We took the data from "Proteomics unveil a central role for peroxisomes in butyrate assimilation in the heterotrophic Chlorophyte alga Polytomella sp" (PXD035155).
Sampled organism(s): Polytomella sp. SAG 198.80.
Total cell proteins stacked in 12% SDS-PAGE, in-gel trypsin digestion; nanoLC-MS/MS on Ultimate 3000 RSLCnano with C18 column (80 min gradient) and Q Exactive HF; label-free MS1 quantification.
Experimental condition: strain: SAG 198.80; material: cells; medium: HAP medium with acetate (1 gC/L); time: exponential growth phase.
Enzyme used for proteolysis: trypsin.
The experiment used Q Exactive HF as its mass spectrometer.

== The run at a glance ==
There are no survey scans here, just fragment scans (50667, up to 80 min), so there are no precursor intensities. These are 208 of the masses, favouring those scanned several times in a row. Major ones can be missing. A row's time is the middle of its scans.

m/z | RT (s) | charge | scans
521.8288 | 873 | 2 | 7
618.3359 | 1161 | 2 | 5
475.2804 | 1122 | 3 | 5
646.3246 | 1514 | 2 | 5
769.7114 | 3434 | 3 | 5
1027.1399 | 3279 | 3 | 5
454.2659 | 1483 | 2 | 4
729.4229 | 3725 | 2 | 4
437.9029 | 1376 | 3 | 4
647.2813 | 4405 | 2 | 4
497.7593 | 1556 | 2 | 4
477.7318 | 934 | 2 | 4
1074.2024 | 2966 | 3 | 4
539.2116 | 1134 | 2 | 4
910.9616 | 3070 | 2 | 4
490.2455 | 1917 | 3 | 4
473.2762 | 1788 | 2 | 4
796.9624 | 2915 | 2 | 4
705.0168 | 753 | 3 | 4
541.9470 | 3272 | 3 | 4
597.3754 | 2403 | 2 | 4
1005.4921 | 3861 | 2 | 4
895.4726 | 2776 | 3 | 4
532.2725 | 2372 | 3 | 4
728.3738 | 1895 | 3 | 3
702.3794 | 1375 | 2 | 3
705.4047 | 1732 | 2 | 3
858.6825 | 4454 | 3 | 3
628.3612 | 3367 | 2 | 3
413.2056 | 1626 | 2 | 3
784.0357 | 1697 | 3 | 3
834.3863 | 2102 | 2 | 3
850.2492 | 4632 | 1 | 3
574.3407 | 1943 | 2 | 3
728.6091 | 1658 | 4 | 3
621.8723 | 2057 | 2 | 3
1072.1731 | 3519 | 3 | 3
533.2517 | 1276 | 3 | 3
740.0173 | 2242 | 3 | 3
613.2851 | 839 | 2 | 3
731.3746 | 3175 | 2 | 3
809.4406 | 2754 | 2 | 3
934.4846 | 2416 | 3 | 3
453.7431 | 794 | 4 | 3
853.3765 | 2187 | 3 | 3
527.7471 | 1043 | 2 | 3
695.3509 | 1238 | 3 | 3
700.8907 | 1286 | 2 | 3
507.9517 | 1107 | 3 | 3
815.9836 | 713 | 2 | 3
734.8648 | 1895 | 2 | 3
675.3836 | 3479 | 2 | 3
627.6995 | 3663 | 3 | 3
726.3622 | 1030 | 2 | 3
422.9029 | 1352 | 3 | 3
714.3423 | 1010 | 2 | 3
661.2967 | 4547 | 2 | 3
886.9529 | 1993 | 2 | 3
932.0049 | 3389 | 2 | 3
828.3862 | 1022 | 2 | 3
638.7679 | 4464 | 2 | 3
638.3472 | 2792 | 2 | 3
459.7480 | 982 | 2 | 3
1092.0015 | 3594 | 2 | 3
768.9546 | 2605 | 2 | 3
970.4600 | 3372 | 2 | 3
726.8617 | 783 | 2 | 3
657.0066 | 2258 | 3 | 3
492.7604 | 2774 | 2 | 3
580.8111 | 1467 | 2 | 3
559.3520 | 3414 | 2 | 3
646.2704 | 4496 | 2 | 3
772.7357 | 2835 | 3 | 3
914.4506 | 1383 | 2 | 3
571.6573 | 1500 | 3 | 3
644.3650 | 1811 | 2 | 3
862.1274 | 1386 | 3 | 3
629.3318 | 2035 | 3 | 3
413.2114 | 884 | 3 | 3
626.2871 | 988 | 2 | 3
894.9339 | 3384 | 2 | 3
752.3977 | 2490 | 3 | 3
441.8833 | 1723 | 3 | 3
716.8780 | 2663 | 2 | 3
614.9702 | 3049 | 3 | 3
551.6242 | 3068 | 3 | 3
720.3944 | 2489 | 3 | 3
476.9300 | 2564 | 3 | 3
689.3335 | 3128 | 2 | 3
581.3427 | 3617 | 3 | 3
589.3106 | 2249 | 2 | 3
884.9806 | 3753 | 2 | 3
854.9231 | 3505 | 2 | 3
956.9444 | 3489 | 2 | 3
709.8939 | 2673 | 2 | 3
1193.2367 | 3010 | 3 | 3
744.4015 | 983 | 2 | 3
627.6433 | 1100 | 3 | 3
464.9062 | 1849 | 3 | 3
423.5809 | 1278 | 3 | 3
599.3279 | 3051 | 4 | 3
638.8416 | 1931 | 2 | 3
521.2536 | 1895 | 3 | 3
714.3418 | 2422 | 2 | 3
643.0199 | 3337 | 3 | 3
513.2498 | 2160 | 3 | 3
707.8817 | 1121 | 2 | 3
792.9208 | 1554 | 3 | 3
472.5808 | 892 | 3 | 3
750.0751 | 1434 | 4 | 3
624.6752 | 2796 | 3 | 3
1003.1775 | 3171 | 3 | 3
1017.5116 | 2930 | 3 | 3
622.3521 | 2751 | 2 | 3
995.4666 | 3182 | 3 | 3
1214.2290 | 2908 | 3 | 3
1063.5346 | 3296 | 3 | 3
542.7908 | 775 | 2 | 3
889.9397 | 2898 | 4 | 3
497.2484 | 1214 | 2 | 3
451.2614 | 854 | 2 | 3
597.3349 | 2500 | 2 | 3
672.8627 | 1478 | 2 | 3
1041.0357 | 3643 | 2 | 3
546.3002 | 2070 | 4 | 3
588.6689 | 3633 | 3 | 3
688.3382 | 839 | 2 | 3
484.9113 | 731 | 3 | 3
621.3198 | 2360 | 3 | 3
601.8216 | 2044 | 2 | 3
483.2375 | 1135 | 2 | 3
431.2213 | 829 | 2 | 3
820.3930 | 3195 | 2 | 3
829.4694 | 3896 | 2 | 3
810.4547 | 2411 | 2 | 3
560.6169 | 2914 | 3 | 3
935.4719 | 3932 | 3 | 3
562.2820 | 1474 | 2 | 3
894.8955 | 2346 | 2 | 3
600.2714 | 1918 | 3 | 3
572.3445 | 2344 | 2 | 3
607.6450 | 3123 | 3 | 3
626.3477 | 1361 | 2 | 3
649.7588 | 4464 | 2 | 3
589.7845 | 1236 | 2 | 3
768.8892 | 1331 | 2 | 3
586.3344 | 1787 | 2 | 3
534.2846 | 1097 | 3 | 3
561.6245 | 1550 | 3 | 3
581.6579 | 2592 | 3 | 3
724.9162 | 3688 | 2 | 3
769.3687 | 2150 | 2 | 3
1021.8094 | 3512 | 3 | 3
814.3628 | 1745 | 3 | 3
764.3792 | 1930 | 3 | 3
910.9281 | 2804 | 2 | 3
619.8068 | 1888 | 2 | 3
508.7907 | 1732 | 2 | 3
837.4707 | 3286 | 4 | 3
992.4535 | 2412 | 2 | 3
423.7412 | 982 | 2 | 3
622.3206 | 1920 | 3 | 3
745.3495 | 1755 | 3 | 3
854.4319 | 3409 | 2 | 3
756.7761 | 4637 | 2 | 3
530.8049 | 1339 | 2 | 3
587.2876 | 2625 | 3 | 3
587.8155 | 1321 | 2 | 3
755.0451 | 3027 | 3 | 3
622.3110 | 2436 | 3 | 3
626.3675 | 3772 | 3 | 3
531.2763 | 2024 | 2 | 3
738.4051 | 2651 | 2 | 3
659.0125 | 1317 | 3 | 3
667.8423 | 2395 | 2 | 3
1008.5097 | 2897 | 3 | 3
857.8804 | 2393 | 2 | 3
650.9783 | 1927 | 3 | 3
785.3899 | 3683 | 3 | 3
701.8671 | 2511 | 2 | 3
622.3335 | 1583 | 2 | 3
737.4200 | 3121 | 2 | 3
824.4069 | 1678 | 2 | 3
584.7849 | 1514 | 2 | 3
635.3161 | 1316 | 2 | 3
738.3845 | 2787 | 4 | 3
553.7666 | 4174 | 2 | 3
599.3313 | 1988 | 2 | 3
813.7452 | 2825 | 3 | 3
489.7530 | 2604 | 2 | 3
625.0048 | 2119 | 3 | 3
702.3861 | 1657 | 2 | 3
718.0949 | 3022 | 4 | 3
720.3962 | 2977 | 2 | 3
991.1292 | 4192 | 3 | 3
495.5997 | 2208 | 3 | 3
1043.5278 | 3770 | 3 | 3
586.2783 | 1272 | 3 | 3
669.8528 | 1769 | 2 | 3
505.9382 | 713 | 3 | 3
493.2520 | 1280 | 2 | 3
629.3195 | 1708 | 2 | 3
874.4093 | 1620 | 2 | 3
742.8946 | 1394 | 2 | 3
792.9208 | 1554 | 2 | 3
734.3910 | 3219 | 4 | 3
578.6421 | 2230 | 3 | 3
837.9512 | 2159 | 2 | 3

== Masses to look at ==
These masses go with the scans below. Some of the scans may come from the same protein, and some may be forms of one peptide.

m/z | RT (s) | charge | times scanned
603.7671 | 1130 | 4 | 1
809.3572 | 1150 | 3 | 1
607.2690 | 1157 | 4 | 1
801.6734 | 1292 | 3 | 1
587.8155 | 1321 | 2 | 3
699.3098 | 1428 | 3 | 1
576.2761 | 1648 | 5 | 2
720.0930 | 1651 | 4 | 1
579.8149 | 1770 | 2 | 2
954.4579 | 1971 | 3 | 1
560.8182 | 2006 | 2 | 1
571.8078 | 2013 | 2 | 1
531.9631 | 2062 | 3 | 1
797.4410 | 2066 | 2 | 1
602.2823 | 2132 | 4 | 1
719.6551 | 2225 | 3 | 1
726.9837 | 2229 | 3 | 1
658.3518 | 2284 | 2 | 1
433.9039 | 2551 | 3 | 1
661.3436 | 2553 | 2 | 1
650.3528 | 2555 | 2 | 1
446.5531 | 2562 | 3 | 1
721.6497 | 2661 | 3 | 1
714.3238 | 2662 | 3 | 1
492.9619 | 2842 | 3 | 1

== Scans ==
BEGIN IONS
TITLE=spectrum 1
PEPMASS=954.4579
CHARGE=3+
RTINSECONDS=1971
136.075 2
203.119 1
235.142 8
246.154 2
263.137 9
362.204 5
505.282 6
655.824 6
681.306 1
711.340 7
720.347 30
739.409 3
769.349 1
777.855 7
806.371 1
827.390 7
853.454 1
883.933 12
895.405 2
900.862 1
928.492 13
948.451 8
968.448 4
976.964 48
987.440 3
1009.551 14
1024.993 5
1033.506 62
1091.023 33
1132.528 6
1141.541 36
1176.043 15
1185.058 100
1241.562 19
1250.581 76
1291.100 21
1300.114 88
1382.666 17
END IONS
Peaks accounted for: y2 246.154, y6 739.409, y8 1009.551, y8++ 505.282, y11++ 655.824, y12++ 720.347, y13++ 777.855, y14++ 827.390, y15++ 883.933, y16++ 948.451, y17++ 976.964, y18++ 1033.506, y19++ 1091.023, y20++ 1141.541, y21++ 1185.058, y22++ 1250.581, y23++ 1300.114, b2 263.137, b3 362.204, y12-H2O++ 711.340, y13-NH3++ 769.349, y17-NH3++ 968.448, y18-NH3++ 1024.993, y20-H2O++ 1132.528, y21-H2O++ 1176.043, y22-H2O++ 1241.562, y23-H2O++ 1291.100, a2 235.142, immonium Y 136.075
Proposed sequence: YVVMSTDLGELVDEGEDNRHKVEAR (confidence 0.99)
Source protein: UspA domain-containing protein (PPAR00522_LOCUS14004, A0A7S0VC41, Polytomella parva)

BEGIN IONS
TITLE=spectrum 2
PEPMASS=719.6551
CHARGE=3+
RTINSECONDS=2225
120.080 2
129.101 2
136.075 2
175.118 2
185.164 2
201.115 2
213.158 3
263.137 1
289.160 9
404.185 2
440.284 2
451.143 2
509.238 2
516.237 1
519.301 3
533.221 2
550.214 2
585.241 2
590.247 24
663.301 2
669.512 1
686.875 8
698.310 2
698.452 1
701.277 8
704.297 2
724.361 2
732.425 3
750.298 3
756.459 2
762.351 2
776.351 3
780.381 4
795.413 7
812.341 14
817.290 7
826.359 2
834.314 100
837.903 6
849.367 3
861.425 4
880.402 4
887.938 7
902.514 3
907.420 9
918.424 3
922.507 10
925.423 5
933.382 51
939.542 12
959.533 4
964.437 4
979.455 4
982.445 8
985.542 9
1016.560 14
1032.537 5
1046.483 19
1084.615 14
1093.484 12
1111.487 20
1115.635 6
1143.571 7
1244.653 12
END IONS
Peaks accounted for: y1 175.118, y2 289.160, y3 404.185, y4 533.221, y5 590.247, y7 834.314, y8 933.382, b2 263.137, b4 509.238, b7 812.341, b8 925.423, b9 982.445, b10 1111.487, y6-H2O 701.277, y7-NH3 817.290, b8-CH4SO 861.425, b8-H2O 907.420, b9-H2O 964.437, b10-H2O 1093.484, internal LV-CO 185.164, internal LV 213.158, internal M[Oxidation]STD 451.143, immonium Y 136.075
Proposed sequence: YVVM[Oxidation]STDLGELVDEGEDNR (confidence 0.99)
Source protein: UspA domain-containing protein (PPAR00522_LOCUS14004, A0A7S0VC41, Polytomella parva)

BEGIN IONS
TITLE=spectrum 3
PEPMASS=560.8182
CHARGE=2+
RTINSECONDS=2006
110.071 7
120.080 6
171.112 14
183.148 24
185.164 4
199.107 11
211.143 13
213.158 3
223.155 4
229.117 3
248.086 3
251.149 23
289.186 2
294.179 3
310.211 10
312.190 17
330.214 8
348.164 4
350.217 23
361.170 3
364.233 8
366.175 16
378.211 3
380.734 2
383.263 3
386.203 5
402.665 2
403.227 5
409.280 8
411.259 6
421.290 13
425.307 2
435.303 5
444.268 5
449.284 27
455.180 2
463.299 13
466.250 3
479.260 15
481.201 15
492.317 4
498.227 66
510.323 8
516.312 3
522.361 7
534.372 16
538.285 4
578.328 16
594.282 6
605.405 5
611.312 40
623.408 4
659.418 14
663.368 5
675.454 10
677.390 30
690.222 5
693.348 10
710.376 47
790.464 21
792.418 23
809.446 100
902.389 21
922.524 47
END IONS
Peaks accounted for: y2 248.086, y3 361.170, y4 498.227, y5 611.312, y6 710.376, y7 809.446, y8 922.524, b2 199.107, b3 312.190, b4 411.259, b5 510.323, b6 623.408, b7++ 380.734, y4-NH3 481.201, y5-NH3 594.282, y6-NH3 693.348, y7-NH3 792.418, b3-H2O 294.179, b5-H2O 492.317, b6-H2O 605.405, a2 171.112, a4 383.263, internal PI-CO 183.148, internal IV-CO 185.164, internal PI 211.143, internal IV 213.158, internal LH-CO 223.155, internal LD 229.117, internal LH 251.149, internal PIV 310.211, internal VLH 350.217, internal LHL 364.233, internal HLD 366.175, internal PIVV 409.280, internal IVVL 425.307, internal VVLH 449.284, internal VLHL 463.299, internal LHLD 479.260, internal PIVVL 522.361, internal PIVVLH 659.418, immonium H 110.071
Proposed sequence: TPIVVLHLDN (confidence 0.99)
Source protein: UspA domain-containing protein (PPAR00522_LOCUS14004, A0A7S0VC41, Polytomella parva)

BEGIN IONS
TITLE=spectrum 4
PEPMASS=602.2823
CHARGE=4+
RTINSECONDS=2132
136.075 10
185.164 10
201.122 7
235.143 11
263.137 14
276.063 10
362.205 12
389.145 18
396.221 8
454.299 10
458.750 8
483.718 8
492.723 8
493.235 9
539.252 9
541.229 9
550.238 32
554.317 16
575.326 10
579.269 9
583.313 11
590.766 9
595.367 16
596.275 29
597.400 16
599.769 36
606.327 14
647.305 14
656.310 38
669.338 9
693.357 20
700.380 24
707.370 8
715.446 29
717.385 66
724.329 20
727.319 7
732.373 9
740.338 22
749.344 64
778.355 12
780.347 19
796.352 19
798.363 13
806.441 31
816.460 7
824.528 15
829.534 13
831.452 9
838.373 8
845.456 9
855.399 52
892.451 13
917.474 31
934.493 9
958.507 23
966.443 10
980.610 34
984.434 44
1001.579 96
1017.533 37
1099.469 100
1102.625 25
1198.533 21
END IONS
Against scan 1, this peptide measures about 455.25 Da lighter. Recurring here: that scan's b2 and b3. Moved by the same mass, divided by the ion's charge: scan 1's y12++ to 492.723 (y8++ here), y13++ to 550.238 (y9++ here), y14++ to 599.769 (y10++ here), y15++ to 656.310 (y11++ here), y17++ to 749.344 (y13++ here).
Peaks accounted for: y4 554.317, y5 669.338, y7 855.399, y8 984.434, y8++ 492.723, y9 1099.469, y9++ 550.238, y10 1198.533, y10++ 599.769, y11++ 656.310, y13++ 749.344, b2 263.137, b3 362.205, b7 796.352, b9 966.443, y7-NH3 838.373, y8-H2O++ 483.718, y9-H2O++ 541.229, y10-H2O++ 590.766, y11-H2O++ 647.305, y13-H2O++ 740.338, a2 235.143, immonium Y 136.075
Proposed sequence: YVVMSTDLGELVDEGEDNRHK (confidence 0.99)
Source protein: UspA domain-containing protein (PPAR00522_LOCUS14004, A0A7S0VC41, Polytomella parva)

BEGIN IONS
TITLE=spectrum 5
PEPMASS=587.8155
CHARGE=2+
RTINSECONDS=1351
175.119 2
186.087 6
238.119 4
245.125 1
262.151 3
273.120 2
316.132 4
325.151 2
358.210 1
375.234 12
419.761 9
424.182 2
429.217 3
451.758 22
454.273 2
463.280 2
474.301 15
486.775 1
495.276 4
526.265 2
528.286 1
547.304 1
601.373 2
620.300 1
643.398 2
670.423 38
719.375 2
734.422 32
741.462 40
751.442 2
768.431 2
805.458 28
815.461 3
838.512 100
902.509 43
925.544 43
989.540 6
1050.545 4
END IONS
Peaks accounted for: y1 175.119, y2 262.151, y3 375.234, y4 474.301, y6 734.422, y7 805.458, y8 902.509, y8++ 451.758, y9 989.540, y9++ 495.276, b2 186.087, b3 273.120, y3-NH3 358.210, y6-CH4SO 670.423, y7-CH4SO 741.462, y8-CH4SO 838.512, y8-CH4SO++ 419.761, y9-CH4SO 925.544, y9-CH4SO++ 463.280, b5-NH3 424.182, a3 245.125, internal PAM[Oxidation] 316.132, internal PAM[Oxidation]L 429.217, internal PAM[Oxidation]LV 528.286
Proposed sequence: ANSPAM[Oxidation]LVLSR (confidence 0.99)
Source protein: UspA domain-containing protein (PPAR00522_LOCUS14004, A0A7S0VC41, Polytomella parva)

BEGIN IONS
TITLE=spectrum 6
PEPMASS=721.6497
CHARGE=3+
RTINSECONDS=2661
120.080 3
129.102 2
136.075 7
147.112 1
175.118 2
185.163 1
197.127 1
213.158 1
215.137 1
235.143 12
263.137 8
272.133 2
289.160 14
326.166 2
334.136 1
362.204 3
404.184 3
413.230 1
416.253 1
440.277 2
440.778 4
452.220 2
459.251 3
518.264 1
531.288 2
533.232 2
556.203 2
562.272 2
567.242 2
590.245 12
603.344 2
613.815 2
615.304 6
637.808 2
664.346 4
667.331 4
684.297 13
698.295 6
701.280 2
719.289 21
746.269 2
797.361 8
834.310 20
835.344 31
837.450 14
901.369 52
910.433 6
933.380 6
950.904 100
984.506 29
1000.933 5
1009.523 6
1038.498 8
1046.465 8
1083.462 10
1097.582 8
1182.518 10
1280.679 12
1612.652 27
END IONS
Compared with scan 2, this peptide measures about 5.98 Da heavier. Shared peaks include scan 2's b2, y1, y2, y3, y4, y5, y7 and y8.
Peaks accounted for: y1 175.118, y2 289.160, y3 404.184, y4 533.232, y5 590.245, y6 719.289, y7 834.310, y8 933.380, y9 1046.465, y12++ 684.297, y16++ 901.369, y17++ 950.904, b2 263.137, b3 362.204, y2-NH3 272.133, y6-H2O 701.280, b5-H2O 562.272, a2 235.143, internal LV-CO 185.163, internal LV 213.158, immonium Y 136.075
Proposed sequence: YVVMSTDLGELVDEGEDNR and a sodium ion in place of a proton (+21.982 Da), position not fixed by the fragments (confidence 0.90)
Source protein: UspA domain-containing protein (PPAR00522_LOCUS14004, A0A7S0VC41, Polytomella parva)

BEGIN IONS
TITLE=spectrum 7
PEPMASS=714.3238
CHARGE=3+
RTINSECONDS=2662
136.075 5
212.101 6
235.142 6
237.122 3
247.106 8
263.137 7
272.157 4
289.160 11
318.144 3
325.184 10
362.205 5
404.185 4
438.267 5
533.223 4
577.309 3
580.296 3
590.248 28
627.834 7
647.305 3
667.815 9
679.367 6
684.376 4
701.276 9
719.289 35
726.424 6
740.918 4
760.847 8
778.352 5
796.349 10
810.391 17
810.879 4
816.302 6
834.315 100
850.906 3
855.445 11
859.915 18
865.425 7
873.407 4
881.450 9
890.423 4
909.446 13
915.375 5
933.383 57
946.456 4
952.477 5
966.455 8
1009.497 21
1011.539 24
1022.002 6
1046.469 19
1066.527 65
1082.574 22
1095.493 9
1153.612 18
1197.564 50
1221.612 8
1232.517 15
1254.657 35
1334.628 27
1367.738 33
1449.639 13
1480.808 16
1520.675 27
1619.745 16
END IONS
Compared with scan 2, this peptide measures about 15.99 Da lighter. Shared peaks include scan 2's b2, y2, y3, y4, y5, y7 and y8. Shifted by that mass: that scan's b7 to 796.349, b9 to 966.455, b10 to 1095.493.
Peaks accounted for: y2 289.160, y3 404.185, y4 533.223, y5 590.248, y6 719.289, y7 834.315, y8 933.383, y9 1046.469, b2 263.137, b3 362.205, b7 796.349, b9 966.455, b10 1095.493, y6-H2O 701.276, y7-H2O 816.302, y8-H2O 915.375, a2 235.142, internal VMS 318.144, immonium Y 136.075
Proposed sequence: YVVMSTDLGELVDEGEDNR (confidence 0.99)
Source protein: UspA domain-containing protein (PPAR00522_LOCUS14004, A0A7S0VC41, Polytomella parva)
Apparently also in the isolation window: YTAPNIILTAAGVEHETLVK/3 at m/z 714.06, with y7 855.445, y9 1011.539, y10 1082.574, y11 1153.612, y12 1254.657, y13 1367.738

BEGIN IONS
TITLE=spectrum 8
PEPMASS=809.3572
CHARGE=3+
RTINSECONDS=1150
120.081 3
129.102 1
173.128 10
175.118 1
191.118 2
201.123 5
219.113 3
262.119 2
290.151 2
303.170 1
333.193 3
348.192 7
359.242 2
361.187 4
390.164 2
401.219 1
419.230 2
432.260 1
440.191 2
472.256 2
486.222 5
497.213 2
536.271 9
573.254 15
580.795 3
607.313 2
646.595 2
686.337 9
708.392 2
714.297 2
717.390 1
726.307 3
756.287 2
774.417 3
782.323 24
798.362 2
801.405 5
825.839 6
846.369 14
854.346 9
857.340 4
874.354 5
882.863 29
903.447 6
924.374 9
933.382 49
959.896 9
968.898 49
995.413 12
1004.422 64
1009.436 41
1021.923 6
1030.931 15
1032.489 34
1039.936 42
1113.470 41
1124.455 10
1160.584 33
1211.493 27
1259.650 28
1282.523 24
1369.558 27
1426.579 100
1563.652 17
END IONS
Peaks accounted for: y1 175.118, y3 486.222, y4 573.254, y5 686.337, y6 846.369, y7 1009.436, y8 1124.455, y9 1211.493, y10 1282.523, y11 1369.558, y12 1426.579, y13 1563.652, y13++ 782.323, y14++ 825.839, y15++ 854.346, y16++ 882.863, y17++ 933.382, y18++ 968.898, y19++ 1004.422, y20++ 1039.936, y21++ 1113.470, b2 201.123, b3 348.192, b4 419.230, y16-NH3++ 874.354, y17-H2O++ 924.374, y18-H2O++ 959.896, y19-H2O++ 995.413, y20-H2O++ 1030.931, b4-H2O 401.219, b5-H2O 472.256, a2 173.128, internal FA-CO 191.118, internal FA 219.113, internal FAA 290.151, internal FAAA 361.187, immonium F 120.081
Proposed sequence: SIFAAATGGSHGSASDYC[Carbamidomethyl]LSHC[Propionamide]R (confidence 0.75)
Source protein: UspA domain-containing protein (PPAR00522_LOCUS14004, A0A7S0VC41, Polytomella parva), if the peptide is right

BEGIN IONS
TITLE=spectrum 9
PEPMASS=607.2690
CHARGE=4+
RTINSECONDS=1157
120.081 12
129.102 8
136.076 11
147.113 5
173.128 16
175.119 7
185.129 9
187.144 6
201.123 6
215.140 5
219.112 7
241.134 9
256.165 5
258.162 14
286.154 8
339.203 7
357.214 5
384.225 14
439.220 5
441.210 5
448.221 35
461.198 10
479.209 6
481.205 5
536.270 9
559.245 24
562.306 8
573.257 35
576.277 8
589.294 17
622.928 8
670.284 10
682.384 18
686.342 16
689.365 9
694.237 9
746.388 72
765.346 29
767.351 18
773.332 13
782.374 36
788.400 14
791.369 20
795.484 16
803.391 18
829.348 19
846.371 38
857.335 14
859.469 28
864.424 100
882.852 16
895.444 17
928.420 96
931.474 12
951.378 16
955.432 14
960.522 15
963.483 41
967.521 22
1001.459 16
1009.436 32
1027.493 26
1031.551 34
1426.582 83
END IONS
Peaks accounted for: y1 175.119, y4 573.257, y5 686.342, y6 846.371, y7 1009.436, y12 1426.582, b2 201.123, y6-NH3 829.348, a2 173.128, immonium F 120.081, immonium Y 136.076
Proposed sequence: SIFAAATGGSHGSASDYC[Carbamidomethyl]LSHC[Propionamide]R (confidence 0.40)
Source protein: UspA domain-containing protein (PPAR00522_LOCUS14004, A0A7S0VC41, Polytomella parva), if the peptide is right

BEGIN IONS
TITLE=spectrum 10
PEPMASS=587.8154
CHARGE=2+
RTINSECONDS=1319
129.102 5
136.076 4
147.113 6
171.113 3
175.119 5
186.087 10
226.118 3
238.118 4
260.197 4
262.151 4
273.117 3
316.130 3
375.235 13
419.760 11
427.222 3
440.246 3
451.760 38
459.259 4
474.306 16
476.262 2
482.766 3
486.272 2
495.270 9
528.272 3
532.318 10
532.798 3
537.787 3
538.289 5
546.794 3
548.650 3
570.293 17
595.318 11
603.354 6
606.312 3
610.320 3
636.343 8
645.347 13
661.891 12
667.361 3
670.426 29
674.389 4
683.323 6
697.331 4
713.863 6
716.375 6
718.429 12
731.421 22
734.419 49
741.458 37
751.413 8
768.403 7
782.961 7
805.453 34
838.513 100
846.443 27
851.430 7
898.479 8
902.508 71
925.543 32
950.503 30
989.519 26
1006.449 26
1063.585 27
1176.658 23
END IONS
The same precursor as scan 5. The peaks in common include that scan's y2, y3, y4, y6, y7, y8, y8++ and y9++.
Peaks accounted for: y1 175.119, y2 262.151, y3 375.235, y4 474.306, y6 734.419, y7 805.453, y8 902.508, y8++ 451.760, y9++ 495.270, b2 186.087, b3 273.117, y6-CH4SO 670.426, y7-CH4SO 741.458, y8-CH4SO 838.513, y8-CH4SO++ 419.760, y9-CH4SO 925.543, y9-H2O++ 486.272, b7-H2O 683.323, internal PAM[Oxidation] 316.130
Proposed sequence: ANSPAM[Oxidation]LVLSR (confidence 0.99)
Source protein: UspA domain-containing protein (PPAR00522_LOCUS14004, A0A7S0VC41, Polytomella parva)

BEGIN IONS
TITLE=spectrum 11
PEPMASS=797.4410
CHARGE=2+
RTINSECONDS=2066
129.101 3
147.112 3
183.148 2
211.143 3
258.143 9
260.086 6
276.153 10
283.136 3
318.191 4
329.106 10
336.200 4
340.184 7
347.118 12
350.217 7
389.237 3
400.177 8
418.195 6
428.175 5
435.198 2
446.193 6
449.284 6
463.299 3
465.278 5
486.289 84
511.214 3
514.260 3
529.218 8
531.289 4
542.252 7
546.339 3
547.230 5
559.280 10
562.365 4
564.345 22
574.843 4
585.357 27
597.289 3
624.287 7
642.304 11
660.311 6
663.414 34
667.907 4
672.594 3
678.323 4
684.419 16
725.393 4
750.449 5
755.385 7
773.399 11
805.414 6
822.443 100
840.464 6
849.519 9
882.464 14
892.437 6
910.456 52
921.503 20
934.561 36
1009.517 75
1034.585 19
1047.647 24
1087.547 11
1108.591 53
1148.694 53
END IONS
Peaks accounted for: y1 147.112, y2 276.153, y3 389.237, y4 486.289, y5 585.357, y6 684.419, y8 934.561, y9 1047.647, y10 1148.694, y12++ 667.907, b3 260.086, b4 347.118, b6 547.230, b7 660.311, b8 773.399, b9 910.456, b10 1009.517, b11 1108.591, y1-H2O 129.101, y2-H2O 258.143, b4-H2O 329.106, b5-H2O 428.175, b6-H2O 529.218, b7-H2O 642.304, b8-H2O 755.385, b9-H2O 892.437, a9 882.464, internal PL-CO 183.148, internal PL 211.143, internal HVV 336.200, internal PLE 340.184, internal LHV 350.217, internal LHVV 449.284, internal LLHV 463.299, internal TLLH 465.278
Proposed sequence: SGDSVTLLHVVPLEK (confidence 0.99)
Source protein: UspA domain-containing protein (PPAR00522_LOCUS14004, A0A7S0VC41, Polytomella parva)

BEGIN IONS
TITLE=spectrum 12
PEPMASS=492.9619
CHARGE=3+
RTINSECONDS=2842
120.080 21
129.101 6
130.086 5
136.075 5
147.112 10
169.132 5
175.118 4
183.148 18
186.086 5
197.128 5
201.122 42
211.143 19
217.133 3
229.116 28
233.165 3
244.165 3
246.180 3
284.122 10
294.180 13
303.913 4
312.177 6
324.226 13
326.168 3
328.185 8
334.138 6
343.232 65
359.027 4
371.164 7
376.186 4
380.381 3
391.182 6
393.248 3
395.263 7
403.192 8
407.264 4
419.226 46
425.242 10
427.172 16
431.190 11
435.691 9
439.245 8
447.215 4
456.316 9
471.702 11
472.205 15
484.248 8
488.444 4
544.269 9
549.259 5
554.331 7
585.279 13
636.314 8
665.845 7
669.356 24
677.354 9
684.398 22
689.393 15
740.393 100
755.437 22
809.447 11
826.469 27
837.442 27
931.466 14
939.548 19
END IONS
Peaks accounted for: y1 147.112, y2 246.180, y3 343.232, y4 456.316, y6 684.398, y7 755.437, y8 826.469, y9 939.548, b2 229.116, b3 328.185, b4 425.242, y1-H2O 129.101, y1-NH3 130.086, y8-NH3 809.447, a2 201.122, internal PLL 324.226, internal AANN 371.164, internal PLLA 395.263
Proposed sequence: DLVPLLAANNIPVK (confidence 0.99)
Source protein: UspA domain-containing protein (PPAR00522_LOCUS14004, A0A7S0VC41, Polytomella parva)
Apparently also in the isolation window: FPADFLFK/2 at m/z 492.76, with y2 294.180, y3 407.264, b4 431.190, y4 554.331, y5 669.356, y6 740.393, y7 837.442

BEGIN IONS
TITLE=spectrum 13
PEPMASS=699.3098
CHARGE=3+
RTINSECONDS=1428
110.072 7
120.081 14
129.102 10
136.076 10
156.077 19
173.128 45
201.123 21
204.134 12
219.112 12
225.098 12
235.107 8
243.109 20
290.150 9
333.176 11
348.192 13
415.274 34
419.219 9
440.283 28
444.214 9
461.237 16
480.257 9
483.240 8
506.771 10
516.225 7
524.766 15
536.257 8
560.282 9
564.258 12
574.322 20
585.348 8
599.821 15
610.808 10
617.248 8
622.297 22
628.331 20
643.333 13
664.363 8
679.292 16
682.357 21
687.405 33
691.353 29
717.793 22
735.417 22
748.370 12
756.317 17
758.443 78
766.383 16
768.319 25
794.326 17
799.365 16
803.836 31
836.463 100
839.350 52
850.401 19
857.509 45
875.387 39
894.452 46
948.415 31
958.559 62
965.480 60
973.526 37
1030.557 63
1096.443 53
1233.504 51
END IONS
Peaks accounted for: y1 156.077, y2 243.109, y4 516.225, y5 679.292, y6 794.326, y10 1096.443, y11 1233.504, y11++ 617.248, y14++ 717.793, y15++ 768.319, y16++ 803.836, y17++ 839.350, y19++ 948.415, b2 201.123, b3 348.192, y2-H2O 225.098, a2 173.128, internal FAA 290.150, immonium H 110.072, immonium F 120.081, immonium Y 136.076
Proposed sequence: SIFAAATGGSHGSASDYC[Carbamidomethyl]LSH (confidence 0.99)
Source protein: UspA domain-containing protein (PPAR00522_LOCUS14004, A0A7S0VC41, Polytomella parva)

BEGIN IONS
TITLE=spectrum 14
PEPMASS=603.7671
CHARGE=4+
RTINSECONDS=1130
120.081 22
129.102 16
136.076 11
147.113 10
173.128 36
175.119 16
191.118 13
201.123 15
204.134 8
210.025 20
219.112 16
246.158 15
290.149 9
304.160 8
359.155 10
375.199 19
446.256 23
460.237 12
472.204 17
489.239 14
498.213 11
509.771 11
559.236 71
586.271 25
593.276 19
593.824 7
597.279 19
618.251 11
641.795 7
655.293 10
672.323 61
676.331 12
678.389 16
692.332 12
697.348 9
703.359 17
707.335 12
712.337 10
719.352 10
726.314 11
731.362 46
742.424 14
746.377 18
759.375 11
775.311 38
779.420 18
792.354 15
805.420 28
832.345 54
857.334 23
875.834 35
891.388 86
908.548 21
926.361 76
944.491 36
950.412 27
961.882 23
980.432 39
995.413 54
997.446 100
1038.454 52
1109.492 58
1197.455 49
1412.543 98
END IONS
Relative to scan 13, the neutral mass is about 316.13 Da heavier. Recurring here: that scan's b2. Moved by the same mass, divided by the ion's charge: that scan's y1 to 472.204 (y3 here), y2 to 559.236 (y4 here), y4 to 832.345 (y6 here), y5 to 995.413 (y7 here), y11++ to 775.311 (y13++ here).
Peaks accounted for: y1 175.119, y3 472.204, y4 559.236, y5 672.323, y6 832.345, y7 995.413, y7++ 498.213, y9 1197.455, y12 1412.543, y13++ 775.311, y16++ 875.834, y17++ 926.361, y18++ 961.882, b2 201.123, y5-NH3 655.293, a2 173.128, internal FAA 290.149, immonium F 120.081, immonium Y 136.076
Proposed sequence: SIFAAATGGSHGSASDYC[Carbamidomethyl]LSHC[Carbamidomethyl]R (confidence 0.99)
Source protein: UspA domain-containing protein (PPAR00522_LOCUS14004, A0A7S0VC41, Polytomella parva)

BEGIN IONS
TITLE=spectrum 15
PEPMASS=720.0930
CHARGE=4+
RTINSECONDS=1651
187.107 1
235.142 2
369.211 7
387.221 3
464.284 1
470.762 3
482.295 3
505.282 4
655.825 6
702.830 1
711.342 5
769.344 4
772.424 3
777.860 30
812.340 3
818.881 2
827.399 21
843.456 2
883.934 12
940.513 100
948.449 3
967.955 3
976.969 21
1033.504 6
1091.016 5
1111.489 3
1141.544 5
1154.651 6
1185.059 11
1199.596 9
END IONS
Against scan 1, this peptide measures about 15.99 Da heavier. The peaks in common include scan 1's y14++, y15++, y16++, y17++, y18++, y19++, y20++ and y21++.
Peaks accounted for: y8++ 505.282, y11++ 655.825, y13++ 777.860, y14++ 827.399, y15++ 883.934, y16++ 948.449, y17++ 976.969, y18++ 1033.504, y19++ 1091.016, y20++ 1141.544, y21++ 1185.059, b7 812.340, b10 1111.489, y12-H2O++ 711.342, y13-NH3++ 769.344, y14-NH3++ 818.881, y17-H2O++ 967.955, a2 235.142
Proposed sequence: YVVM[Oxidation]STDLGELVDEGEDNRHKVEAR (confidence 0.90)
Source protein: UspA domain-containing protein (PPAR00522_LOCUS14004, A0A7S0VC41, Polytomella parva)

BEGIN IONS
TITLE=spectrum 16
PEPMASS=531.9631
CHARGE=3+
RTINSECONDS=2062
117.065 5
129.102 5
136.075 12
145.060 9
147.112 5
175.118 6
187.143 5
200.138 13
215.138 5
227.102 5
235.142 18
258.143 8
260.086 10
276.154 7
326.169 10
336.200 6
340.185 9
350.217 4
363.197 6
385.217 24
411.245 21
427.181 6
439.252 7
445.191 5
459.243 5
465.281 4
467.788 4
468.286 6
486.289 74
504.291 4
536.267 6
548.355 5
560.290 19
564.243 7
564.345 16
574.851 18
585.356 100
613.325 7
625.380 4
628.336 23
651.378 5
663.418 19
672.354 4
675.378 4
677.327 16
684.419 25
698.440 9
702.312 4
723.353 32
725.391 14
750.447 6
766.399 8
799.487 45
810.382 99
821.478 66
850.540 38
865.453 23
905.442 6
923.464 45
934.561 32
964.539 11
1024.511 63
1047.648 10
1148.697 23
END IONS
Same neutral mass as scan 11, in a different charge state and at about the same time. Shared peaks include that scan's y1, y2, y4, y5, y6, y8, y9 and y10.
Peaks accounted for: y1 147.112, y2 276.154, y4 486.289, y5 585.356, y6 684.419, y7 821.478, y7++ 411.245, y8 934.561, y8++ 467.788, y9 1047.648, y10 1148.697, y10++ 574.851, b2 145.060, b3 260.086, y1-H2O 129.102, y2-H2O 258.143, a2 117.065, internal HVV 336.200, internal PLE 340.185, internal LHV 350.217, internal VPLE 439.252, internal TLLH 465.281
Proposed sequence: SGDSVTLLHVVPLEK (confidence 0.99)
Source protein: UspA domain-containing protein (PPAR00522_LOCUS14004, A0A7S0VC41, Polytomella parva)

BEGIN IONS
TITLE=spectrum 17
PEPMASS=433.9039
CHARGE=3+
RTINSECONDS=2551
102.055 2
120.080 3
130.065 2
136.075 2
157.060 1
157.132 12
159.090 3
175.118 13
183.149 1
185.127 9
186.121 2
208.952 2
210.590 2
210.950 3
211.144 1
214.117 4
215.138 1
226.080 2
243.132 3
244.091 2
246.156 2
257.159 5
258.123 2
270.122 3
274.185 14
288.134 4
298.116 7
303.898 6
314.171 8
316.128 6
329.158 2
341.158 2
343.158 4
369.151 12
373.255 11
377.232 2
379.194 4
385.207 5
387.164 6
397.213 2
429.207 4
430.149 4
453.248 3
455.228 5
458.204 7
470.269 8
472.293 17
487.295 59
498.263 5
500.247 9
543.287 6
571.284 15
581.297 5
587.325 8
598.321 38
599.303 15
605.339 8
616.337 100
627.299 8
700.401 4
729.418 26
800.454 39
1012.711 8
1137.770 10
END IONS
Peaks accounted for: y1 175.118, y2 274.185, y3 373.255, y4 487.295, y5 616.337, y6 729.418, y7 800.454, b2 185.127, b3 314.171, b4 500.247, b5 571.284, y2-NH3 257.159, y4-NH3 470.269, y5-H2O 598.321, a2 157.132, a5 543.287, internal NV-CO 186.121, internal NV 214.117, internal IE-CO 215.138, internal EN-H2O 226.080, internal IE 243.132, internal EN 244.091, internal WA 258.123, internal EW-CO 288.134, internal EW-H2O 298.116, internal EW 316.128, internal ENV 343.158, internal EWA-H2O 369.151, internal EWA 387.164, internal IEW 429.207, immonium E 102.055, immonium W 159.090
Proposed sequence: AIEWAIENVVR (confidence 0.99)
Source protein: UspA domain-containing protein (PPAR00522_LOCUS14004, A0A7S0VC41, Polytomella parva)

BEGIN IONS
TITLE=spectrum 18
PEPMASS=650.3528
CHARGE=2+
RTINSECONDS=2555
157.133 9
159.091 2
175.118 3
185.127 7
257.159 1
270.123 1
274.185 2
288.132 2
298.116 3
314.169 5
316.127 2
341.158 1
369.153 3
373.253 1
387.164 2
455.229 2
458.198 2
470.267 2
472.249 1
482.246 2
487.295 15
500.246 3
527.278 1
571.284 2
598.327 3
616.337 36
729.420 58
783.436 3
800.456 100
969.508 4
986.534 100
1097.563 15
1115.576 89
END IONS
The same neutral mass as scan 17, at another charge and at about the same time. Recurring here: scan 17's b5, y1, y2, y3, y4, y5, y6 and y7.
Peaks accounted for: y1 175.118, y2 274.185, y3 373.253, y4 487.295, y5 616.337, y6 729.420, y7 800.456, y8 986.534, y9 1115.576, b2 185.127, b3 314.169, b4 500.246, b5 571.284, y2-NH3 257.159, y4-NH3 470.267, y5-H2O 598.327, y7-NH3 783.436, y8-NH3 969.508, y9-H2O 1097.563, a2 157.133, a4 472.249, internal EW-CO 288.132, internal EW-H2O 298.116, internal EW 316.127, internal EWA-H2O 369.153, internal EWA 387.164, immonium W 159.091
Proposed sequence: AIEWAIENVVR (confidence 0.99)
Source protein: UspA domain-containing protein (PPAR00522_LOCUS14004, A0A7S0VC41, Polytomella parva)

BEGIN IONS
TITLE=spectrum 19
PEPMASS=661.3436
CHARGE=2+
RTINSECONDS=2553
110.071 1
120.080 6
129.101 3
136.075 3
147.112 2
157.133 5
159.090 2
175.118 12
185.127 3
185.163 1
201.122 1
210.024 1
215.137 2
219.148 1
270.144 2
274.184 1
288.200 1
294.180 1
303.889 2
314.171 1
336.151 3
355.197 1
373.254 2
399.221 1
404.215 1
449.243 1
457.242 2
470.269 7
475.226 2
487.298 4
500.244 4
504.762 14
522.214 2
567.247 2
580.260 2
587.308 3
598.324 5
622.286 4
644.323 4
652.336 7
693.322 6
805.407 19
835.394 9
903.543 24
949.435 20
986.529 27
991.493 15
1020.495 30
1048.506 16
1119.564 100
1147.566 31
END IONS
Relative to scan 18, this peptide measures about 21.98 Da heavier. Recurring here: that scan's b2, y1, y2, y3, y4 and y8. Moved by the same mass: scan 18's b3 to 336.151.
Peaks accounted for: y1 175.118, y2 274.184, y3 373.254, y4 487.298, y8 986.529, b2 185.127, b3 336.151, b7 835.394, b8 949.435, b9 1048.506, b10 1147.566, y4-NH3 470.269, y5-H2O 598.324, y9-H2O 1119.564, a2 157.133, prec-H2O++ 652.336, internal AIE 314.171, internal WAIE 500.244, immonium W 159.090
Proposed sequence: AIEWAIENVVR with a sodium ion in place of a proton (+21.982 Da); the site is not settled (confidence 0.90)
Source protein: UspA domain-containing protein (PPAR00522_LOCUS14004, A0A7S0VC41, Polytomella parva)

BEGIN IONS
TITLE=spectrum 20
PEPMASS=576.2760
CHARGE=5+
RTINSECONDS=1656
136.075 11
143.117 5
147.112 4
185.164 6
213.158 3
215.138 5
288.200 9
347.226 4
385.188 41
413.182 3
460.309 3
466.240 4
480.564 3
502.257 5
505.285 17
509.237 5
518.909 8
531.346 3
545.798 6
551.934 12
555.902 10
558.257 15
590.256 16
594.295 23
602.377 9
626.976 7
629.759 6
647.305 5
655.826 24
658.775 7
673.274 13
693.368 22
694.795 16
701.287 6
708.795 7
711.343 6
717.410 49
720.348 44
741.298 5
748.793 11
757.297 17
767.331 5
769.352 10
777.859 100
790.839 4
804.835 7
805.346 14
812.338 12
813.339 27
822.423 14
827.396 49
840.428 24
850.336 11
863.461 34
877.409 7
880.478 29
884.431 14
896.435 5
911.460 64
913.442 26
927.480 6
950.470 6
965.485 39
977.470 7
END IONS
The same neutral mass as scan 15, in a different charge state and at about the same time. The peaks in common include scan 15's b7, y8++, y11++, y13++ and y14++.
Peaks accounted for: y8++ 505.285, y11++ 655.826, y12++ 720.348, y12+++ 480.564, y13++ 777.859, y13+++ 518.909, y14++ 827.396, y14+++ 551.934, b4 509.237, b7 812.338, y11-NH3++ 647.305, y12-H2O++ 711.343, y13-NH3++ 769.352, immonium Y 136.075
Proposed sequence: YVVM[Oxidation]STDLGELVDEGEDNRHKVEAR (confidence 0.90)
Source protein: UspA domain-containing protein (PPAR00522_LOCUS14004, A0A7S0VC41, Polytomella parva)

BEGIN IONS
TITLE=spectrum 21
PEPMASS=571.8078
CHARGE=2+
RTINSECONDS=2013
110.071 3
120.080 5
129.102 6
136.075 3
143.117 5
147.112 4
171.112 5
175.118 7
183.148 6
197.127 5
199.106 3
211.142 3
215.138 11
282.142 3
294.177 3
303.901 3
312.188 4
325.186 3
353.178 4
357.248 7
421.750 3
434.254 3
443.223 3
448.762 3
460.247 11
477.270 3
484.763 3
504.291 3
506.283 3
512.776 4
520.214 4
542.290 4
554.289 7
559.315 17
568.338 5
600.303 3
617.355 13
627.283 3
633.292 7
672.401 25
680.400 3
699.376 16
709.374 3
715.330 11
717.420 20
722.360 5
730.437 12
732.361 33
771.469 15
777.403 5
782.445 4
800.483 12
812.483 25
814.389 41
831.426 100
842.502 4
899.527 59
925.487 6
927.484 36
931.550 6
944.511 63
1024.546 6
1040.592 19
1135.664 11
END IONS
Compared with scan 3, the neutral mass is about 21.98 Da heavier. Recurring here: scan 3's b2 and b3. Moved by the same mass: scan 3's y4 to 520.214, y5 to 633.292, y6 to 732.361, y7 to 831.426, y8 to 944.511.
Peaks accounted for: y4 520.214, y5 633.292, y6 732.361, y7 831.426, y8 944.511, b2 199.106, b3 312.188, y6-NH3 715.330, y8-NH3 927.484, y9-NH3 1024.546, y9-NH3++ 512.776, b3-H2O 294.177, a2 171.112, immonium H 110.071
Proposed sequence: TPIVVLHLDN with a sodium ion in place of a proton (+21.982 Da); the site is not settled (confidence 0.90)
Source protein: UspA domain-containing protein (PPAR00522_LOCUS14004, A0A7S0VC41, Polytomella parva)

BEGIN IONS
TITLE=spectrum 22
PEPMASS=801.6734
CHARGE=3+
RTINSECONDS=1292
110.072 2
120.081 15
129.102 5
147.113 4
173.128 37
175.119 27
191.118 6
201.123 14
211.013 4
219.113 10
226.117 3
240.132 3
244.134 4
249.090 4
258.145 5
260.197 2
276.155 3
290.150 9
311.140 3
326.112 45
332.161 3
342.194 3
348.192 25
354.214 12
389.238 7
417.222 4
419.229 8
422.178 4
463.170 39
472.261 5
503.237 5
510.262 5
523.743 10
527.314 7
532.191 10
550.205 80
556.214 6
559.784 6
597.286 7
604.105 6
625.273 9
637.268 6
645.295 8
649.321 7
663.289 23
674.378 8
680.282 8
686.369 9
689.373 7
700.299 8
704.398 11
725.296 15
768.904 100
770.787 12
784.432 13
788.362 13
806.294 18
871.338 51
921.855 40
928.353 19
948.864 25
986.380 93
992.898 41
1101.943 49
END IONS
Against scan 14, this peptide measures about 9.04 Da lighter. Recurring here: scan 14's b2 and y1. Moved by the same mass, divided by the ion's charge: that scan's y3 to 463.170, y4 to 550.205, y5 to 663.289, y7 to 986.380, y13++ to 770.787.
Peaks accounted for: y1 175.119, y2 326.112, y3 463.170, y4 550.205, y5 663.289, y7 986.380, y13++ 770.787, y16++ 871.338, y17++ 921.855, y19++ 992.898, y21++ 1101.943, b2 201.123, b3 348.192, b4 419.229, y4-H2O 532.191, y6-NH3 806.294, y18-NH3++ 948.864, b5-H2O 472.261, a2 173.128, internal FA-CO 191.118, internal FA 219.113, internal FAA 290.150, immonium H 110.072, immonium F 120.081
Proposed sequence: SIFAAATGGSHGSASDYC[Carbamidomethyl]LSHC[Trioxidation]R (confidence 0.90)
Source protein: UspA domain-containing protein (PPAR00522_LOCUS14004, A0A7S0VC41, Polytomella parva)

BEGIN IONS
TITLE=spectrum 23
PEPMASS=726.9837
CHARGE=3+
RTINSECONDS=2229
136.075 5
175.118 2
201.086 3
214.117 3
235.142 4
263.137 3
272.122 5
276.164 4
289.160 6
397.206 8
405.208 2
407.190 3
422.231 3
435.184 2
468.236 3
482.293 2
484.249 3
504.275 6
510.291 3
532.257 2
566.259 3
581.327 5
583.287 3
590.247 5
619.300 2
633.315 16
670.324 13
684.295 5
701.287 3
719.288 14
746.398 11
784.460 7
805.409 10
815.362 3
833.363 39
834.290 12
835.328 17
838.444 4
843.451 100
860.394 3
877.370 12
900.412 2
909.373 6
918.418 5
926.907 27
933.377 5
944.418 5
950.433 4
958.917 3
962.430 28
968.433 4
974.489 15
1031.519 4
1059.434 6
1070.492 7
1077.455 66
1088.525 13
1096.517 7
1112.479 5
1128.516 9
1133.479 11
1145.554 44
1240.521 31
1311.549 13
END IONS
Peaks accounted for: y1 175.118, y2 289.160, y5 590.247, y6 719.288, y8 933.377, y12++ 684.295, y16++ 909.373, y17++ 958.917, b2 263.137, b10 1133.479, y6-H2O 701.287, y16-CH4SO++ 877.370, y17-CH4SO++ 926.907, b6-CH4SO 633.315, a2 235.142, immonium Y 136.075
Proposed sequence: YVVM[Oxidation]STDLGELVDEGEDNR and a sodium ion in place of a proton (+21.982 Da), position not fixed by the fragments (confidence 0.40)
Source protein: UspA domain-containing protein (PPAR00522_LOCUS14004, A0A7S0VC41, Polytomella parva), if the peptide is right

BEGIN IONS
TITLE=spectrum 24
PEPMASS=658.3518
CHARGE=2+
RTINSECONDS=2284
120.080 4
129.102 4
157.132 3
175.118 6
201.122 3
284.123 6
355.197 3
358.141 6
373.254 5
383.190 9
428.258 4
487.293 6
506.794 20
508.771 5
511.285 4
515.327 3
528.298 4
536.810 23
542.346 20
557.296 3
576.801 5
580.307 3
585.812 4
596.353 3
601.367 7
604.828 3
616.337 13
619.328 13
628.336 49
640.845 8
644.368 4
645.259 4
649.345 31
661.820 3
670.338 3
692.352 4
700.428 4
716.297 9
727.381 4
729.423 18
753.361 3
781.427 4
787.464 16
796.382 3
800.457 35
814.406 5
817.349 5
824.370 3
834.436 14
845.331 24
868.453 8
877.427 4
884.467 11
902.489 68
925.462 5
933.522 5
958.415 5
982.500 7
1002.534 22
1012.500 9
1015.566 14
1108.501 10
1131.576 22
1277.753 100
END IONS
Relative to scan 18, this peptide measures about 16.00 Da heavier. The peaks in common include that scan's y1, y3, y4, y5, y6 and y7. Shifted by that mass: scan 18's y8 to 1002.534, y9 to 1131.576.
Peaks accounted for: y1 175.118, y3 373.254, y4 487.293, y5 616.337, y6 729.423, y7 800.457, y8 1002.534, y9 1131.576, a2 157.132, prec-H2O++ 649.345
Proposed sequence: AIEW[Oxidation]AIENVVR (confidence 0.90)
Source protein: UspA domain-containing protein (PPAR00522_LOCUS14004, A0A7S0VC41, Polytomella parva)

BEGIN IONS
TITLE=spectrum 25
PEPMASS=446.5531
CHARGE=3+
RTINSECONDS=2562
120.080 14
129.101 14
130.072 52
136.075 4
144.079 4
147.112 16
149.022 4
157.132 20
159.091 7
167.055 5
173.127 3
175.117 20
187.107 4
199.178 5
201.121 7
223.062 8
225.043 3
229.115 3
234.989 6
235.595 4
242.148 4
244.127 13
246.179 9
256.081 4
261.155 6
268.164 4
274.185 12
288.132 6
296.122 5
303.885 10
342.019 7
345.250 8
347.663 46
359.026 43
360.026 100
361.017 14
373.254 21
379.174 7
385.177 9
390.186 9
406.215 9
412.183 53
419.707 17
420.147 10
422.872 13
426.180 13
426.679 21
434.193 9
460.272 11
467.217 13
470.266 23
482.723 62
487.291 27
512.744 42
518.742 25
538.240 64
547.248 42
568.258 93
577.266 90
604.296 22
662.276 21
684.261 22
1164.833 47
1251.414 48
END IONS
Relative to scan 18, the neutral mass is about 37.95 Da heavier. Recurring here: scan 18's y1, y2, y3 and y4.
Peaks accounted for: y1 175.117, y2 274.185, y3 373.254, y4 487.291, y7++ 419.707, y8++ 512.744, y9++ 577.266, y9+++ 385.177, y10+++ 422.872, y4-NH3 470.266, y9-H2O++ 568.258, a2 157.132, immonium W 159.091
Proposed sequence: AIEWAIENVVR with a calcium ion in place of two protons (+37.947 Da) (unlocalised) (confidence 0.90)
Source protein: UspA domain-containing protein (PPAR00522_LOCUS14004, A0A7S0VC41, Polytomella parva)

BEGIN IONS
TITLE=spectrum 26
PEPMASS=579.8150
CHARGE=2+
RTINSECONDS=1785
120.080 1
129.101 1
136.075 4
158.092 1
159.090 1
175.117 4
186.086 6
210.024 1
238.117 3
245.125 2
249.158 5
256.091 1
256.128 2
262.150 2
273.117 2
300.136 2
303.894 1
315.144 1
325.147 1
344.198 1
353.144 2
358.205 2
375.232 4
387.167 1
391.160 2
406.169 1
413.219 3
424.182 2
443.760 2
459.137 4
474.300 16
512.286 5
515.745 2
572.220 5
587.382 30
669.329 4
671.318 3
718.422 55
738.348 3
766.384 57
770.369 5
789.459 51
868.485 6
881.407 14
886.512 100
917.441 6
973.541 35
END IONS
Relative to scan 10, this peptide measures about 16.00 Da lighter. Shared peaks include that scan's b2, b3, y1, y2, y3 and y4. Shifted by that mass, divided by the ion's charge: that scan's y6 to 718.422, y7 to 789.459, y8 to 886.512, y8++ to 443.760.
Peaks accounted for: y1 175.117, y2 262.150, y3 375.232, y4 474.300, y5 587.382, y6 718.422, y7 789.459, y8 886.512, y8++ 443.760, y9 973.541, b2 186.086, b3 273.117, y3-NH3 358.205, b3-NH3 256.091, b4-NH3 353.144, b5-NH3 424.182, b8-H2O 766.384, a2 158.092, a3 245.125, internal SPA-H2O 238.117, internal SPA 256.128, internal PAM 300.136, internal MLV 344.198, internal SPAM 387.167, internal PAML 413.219, internal PAMLV 512.286
Proposed sequence: ANSPAMLVLSR (confidence 0.99)
Source protein: UspA domain-containing protein (PPAR00522_LOCUS14004, A0A7S0VC41, Polytomella parva)

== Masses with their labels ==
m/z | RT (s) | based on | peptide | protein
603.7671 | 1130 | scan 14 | SIFAAATGGSHGSASDYC[Carbamidomethyl]LSHC[Carbamidomethyl]R | UspA domain-containing protein (A0A7S0VC41)
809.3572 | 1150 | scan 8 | SIFAAATGGSHGSASDYC[Carbamidomethyl]LSHC[Propionamide]R (uncertain) | UspA domain-containing protein (A0A7S0VC41), if the peptide is right
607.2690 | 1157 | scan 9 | SIFAAATGGSHGSASDYC[Carbamidomethyl]LSHC[Propionamide]R (only a guess) | UspA domain-containing protein (A0A7S0VC41), if the peptide is right
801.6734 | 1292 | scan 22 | SIFAAATGGSHGSASDYC[Carbamidomethyl]LSHC[Trioxidation]R | UspA domain-containing protein (A0A7S0VC41)
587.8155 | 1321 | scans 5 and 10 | ANSPAM[Oxidation]LVLSR | UspA domain-containing protein (A0A7S0VC41)
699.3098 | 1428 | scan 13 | SIFAAATGGSHGSASDYC[Carbamidomethyl]LSH | UspA domain-containing protein (A0A7S0VC41)
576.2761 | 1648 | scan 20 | YVVM[Oxidation]STDLGELVDEGEDNRHKVEAR | UspA domain-containing protein (A0A7S0VC41)
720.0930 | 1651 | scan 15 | YVVM[Oxidation]STDLGELVDEGEDNRHKVEAR | UspA domain-containing protein (A0A7S0VC41)
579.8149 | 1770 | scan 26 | ANSPAMLVLSR | UspA domain-containing protein (A0A7S0VC41)
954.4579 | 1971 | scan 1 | YVVMSTDLGELVDEGEDNRHKVEAR | UspA domain-containing protein (A0A7S0VC41)
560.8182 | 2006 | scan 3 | TPIVVLHLDN | UspA domain-containing protein (A0A7S0VC41)
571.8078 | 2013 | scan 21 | TPIVVLHLDN with a sodium ion in place of a proton (+21.982 Da); the site is not settled | UspA domain-containing protein (A0A7S0VC41)
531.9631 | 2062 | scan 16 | SGDSVTLLHVVPLEK | UspA domain-containing protein (A0A7S0VC41)
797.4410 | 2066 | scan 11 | SGDSVTLLHVVPLEK | UspA domain-containing protein (A0A7S0VC41)
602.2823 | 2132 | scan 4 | YVVMSTDLGELVDEGEDNRHK | UspA domain-containing protein (A0A7S0VC41)
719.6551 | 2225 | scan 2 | YVVM[Oxidation]STDLGELVDEGEDNR | UspA domain-containing protein (A0A7S0VC41)
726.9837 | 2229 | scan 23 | YVVM[Oxidation]STDLGELVDEGEDNR plus a sodium ion in place of a proton (+21.982 Da), site not determined (only a guess) | UspA domain-containing protein (A0A7S0VC41), if the peptide is right
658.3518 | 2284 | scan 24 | AIEW[Oxidation]AIENVVR | UspA domain-containing protein (A0A7S0VC41)
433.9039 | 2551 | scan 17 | AIEWAIENVVR | UspA domain-containing protein (A0A7S0VC41)
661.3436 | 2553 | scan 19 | AIEWAIENVVR + a sodium ion in place of a proton (+21.982 Da) (site open) | UspA domain-containing protein (A0A7S0VC41)
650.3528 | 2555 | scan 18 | AIEWAIENVVR | UspA domain-containing protein (A0A7S0VC41)
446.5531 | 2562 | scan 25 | AIEWAIENVVR with a calcium ion in place of two protons (+37.947 Da); the site is not settled | UspA domain-containing protein (A0A7S0VC41)
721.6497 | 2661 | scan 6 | YVVMSTDLGELVDEGEDNR and a sodium ion in place of a proton (+21.982 Da), position not fixed by the fragments | UspA domain-containing protein (A0A7S0VC41)
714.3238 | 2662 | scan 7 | YVVMSTDLGELVDEGEDNR | UspA domain-containing protein (A0A7S0VC41)
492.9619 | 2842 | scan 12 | DLVPLLAANNIPVK | UspA domain-containing protein (A0A7S0VC41)

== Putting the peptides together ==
- Scans 1, 2, 3, 4, 5, 6, 7, 10, 11, 12, 13, 14, 15, 16, 17, 18, 19, 20, 21, 22, 24, 25 and 26: 10 peptides of UspA domain-containing protein (PPAR00522_LOCUS14004, A0A7S0VC41, Polytomella parva). These scans cover residues 18-68, 76-89, 110-120 and 133-165 of its 165 residues. Scans 8, 9 and 23 may belong here too.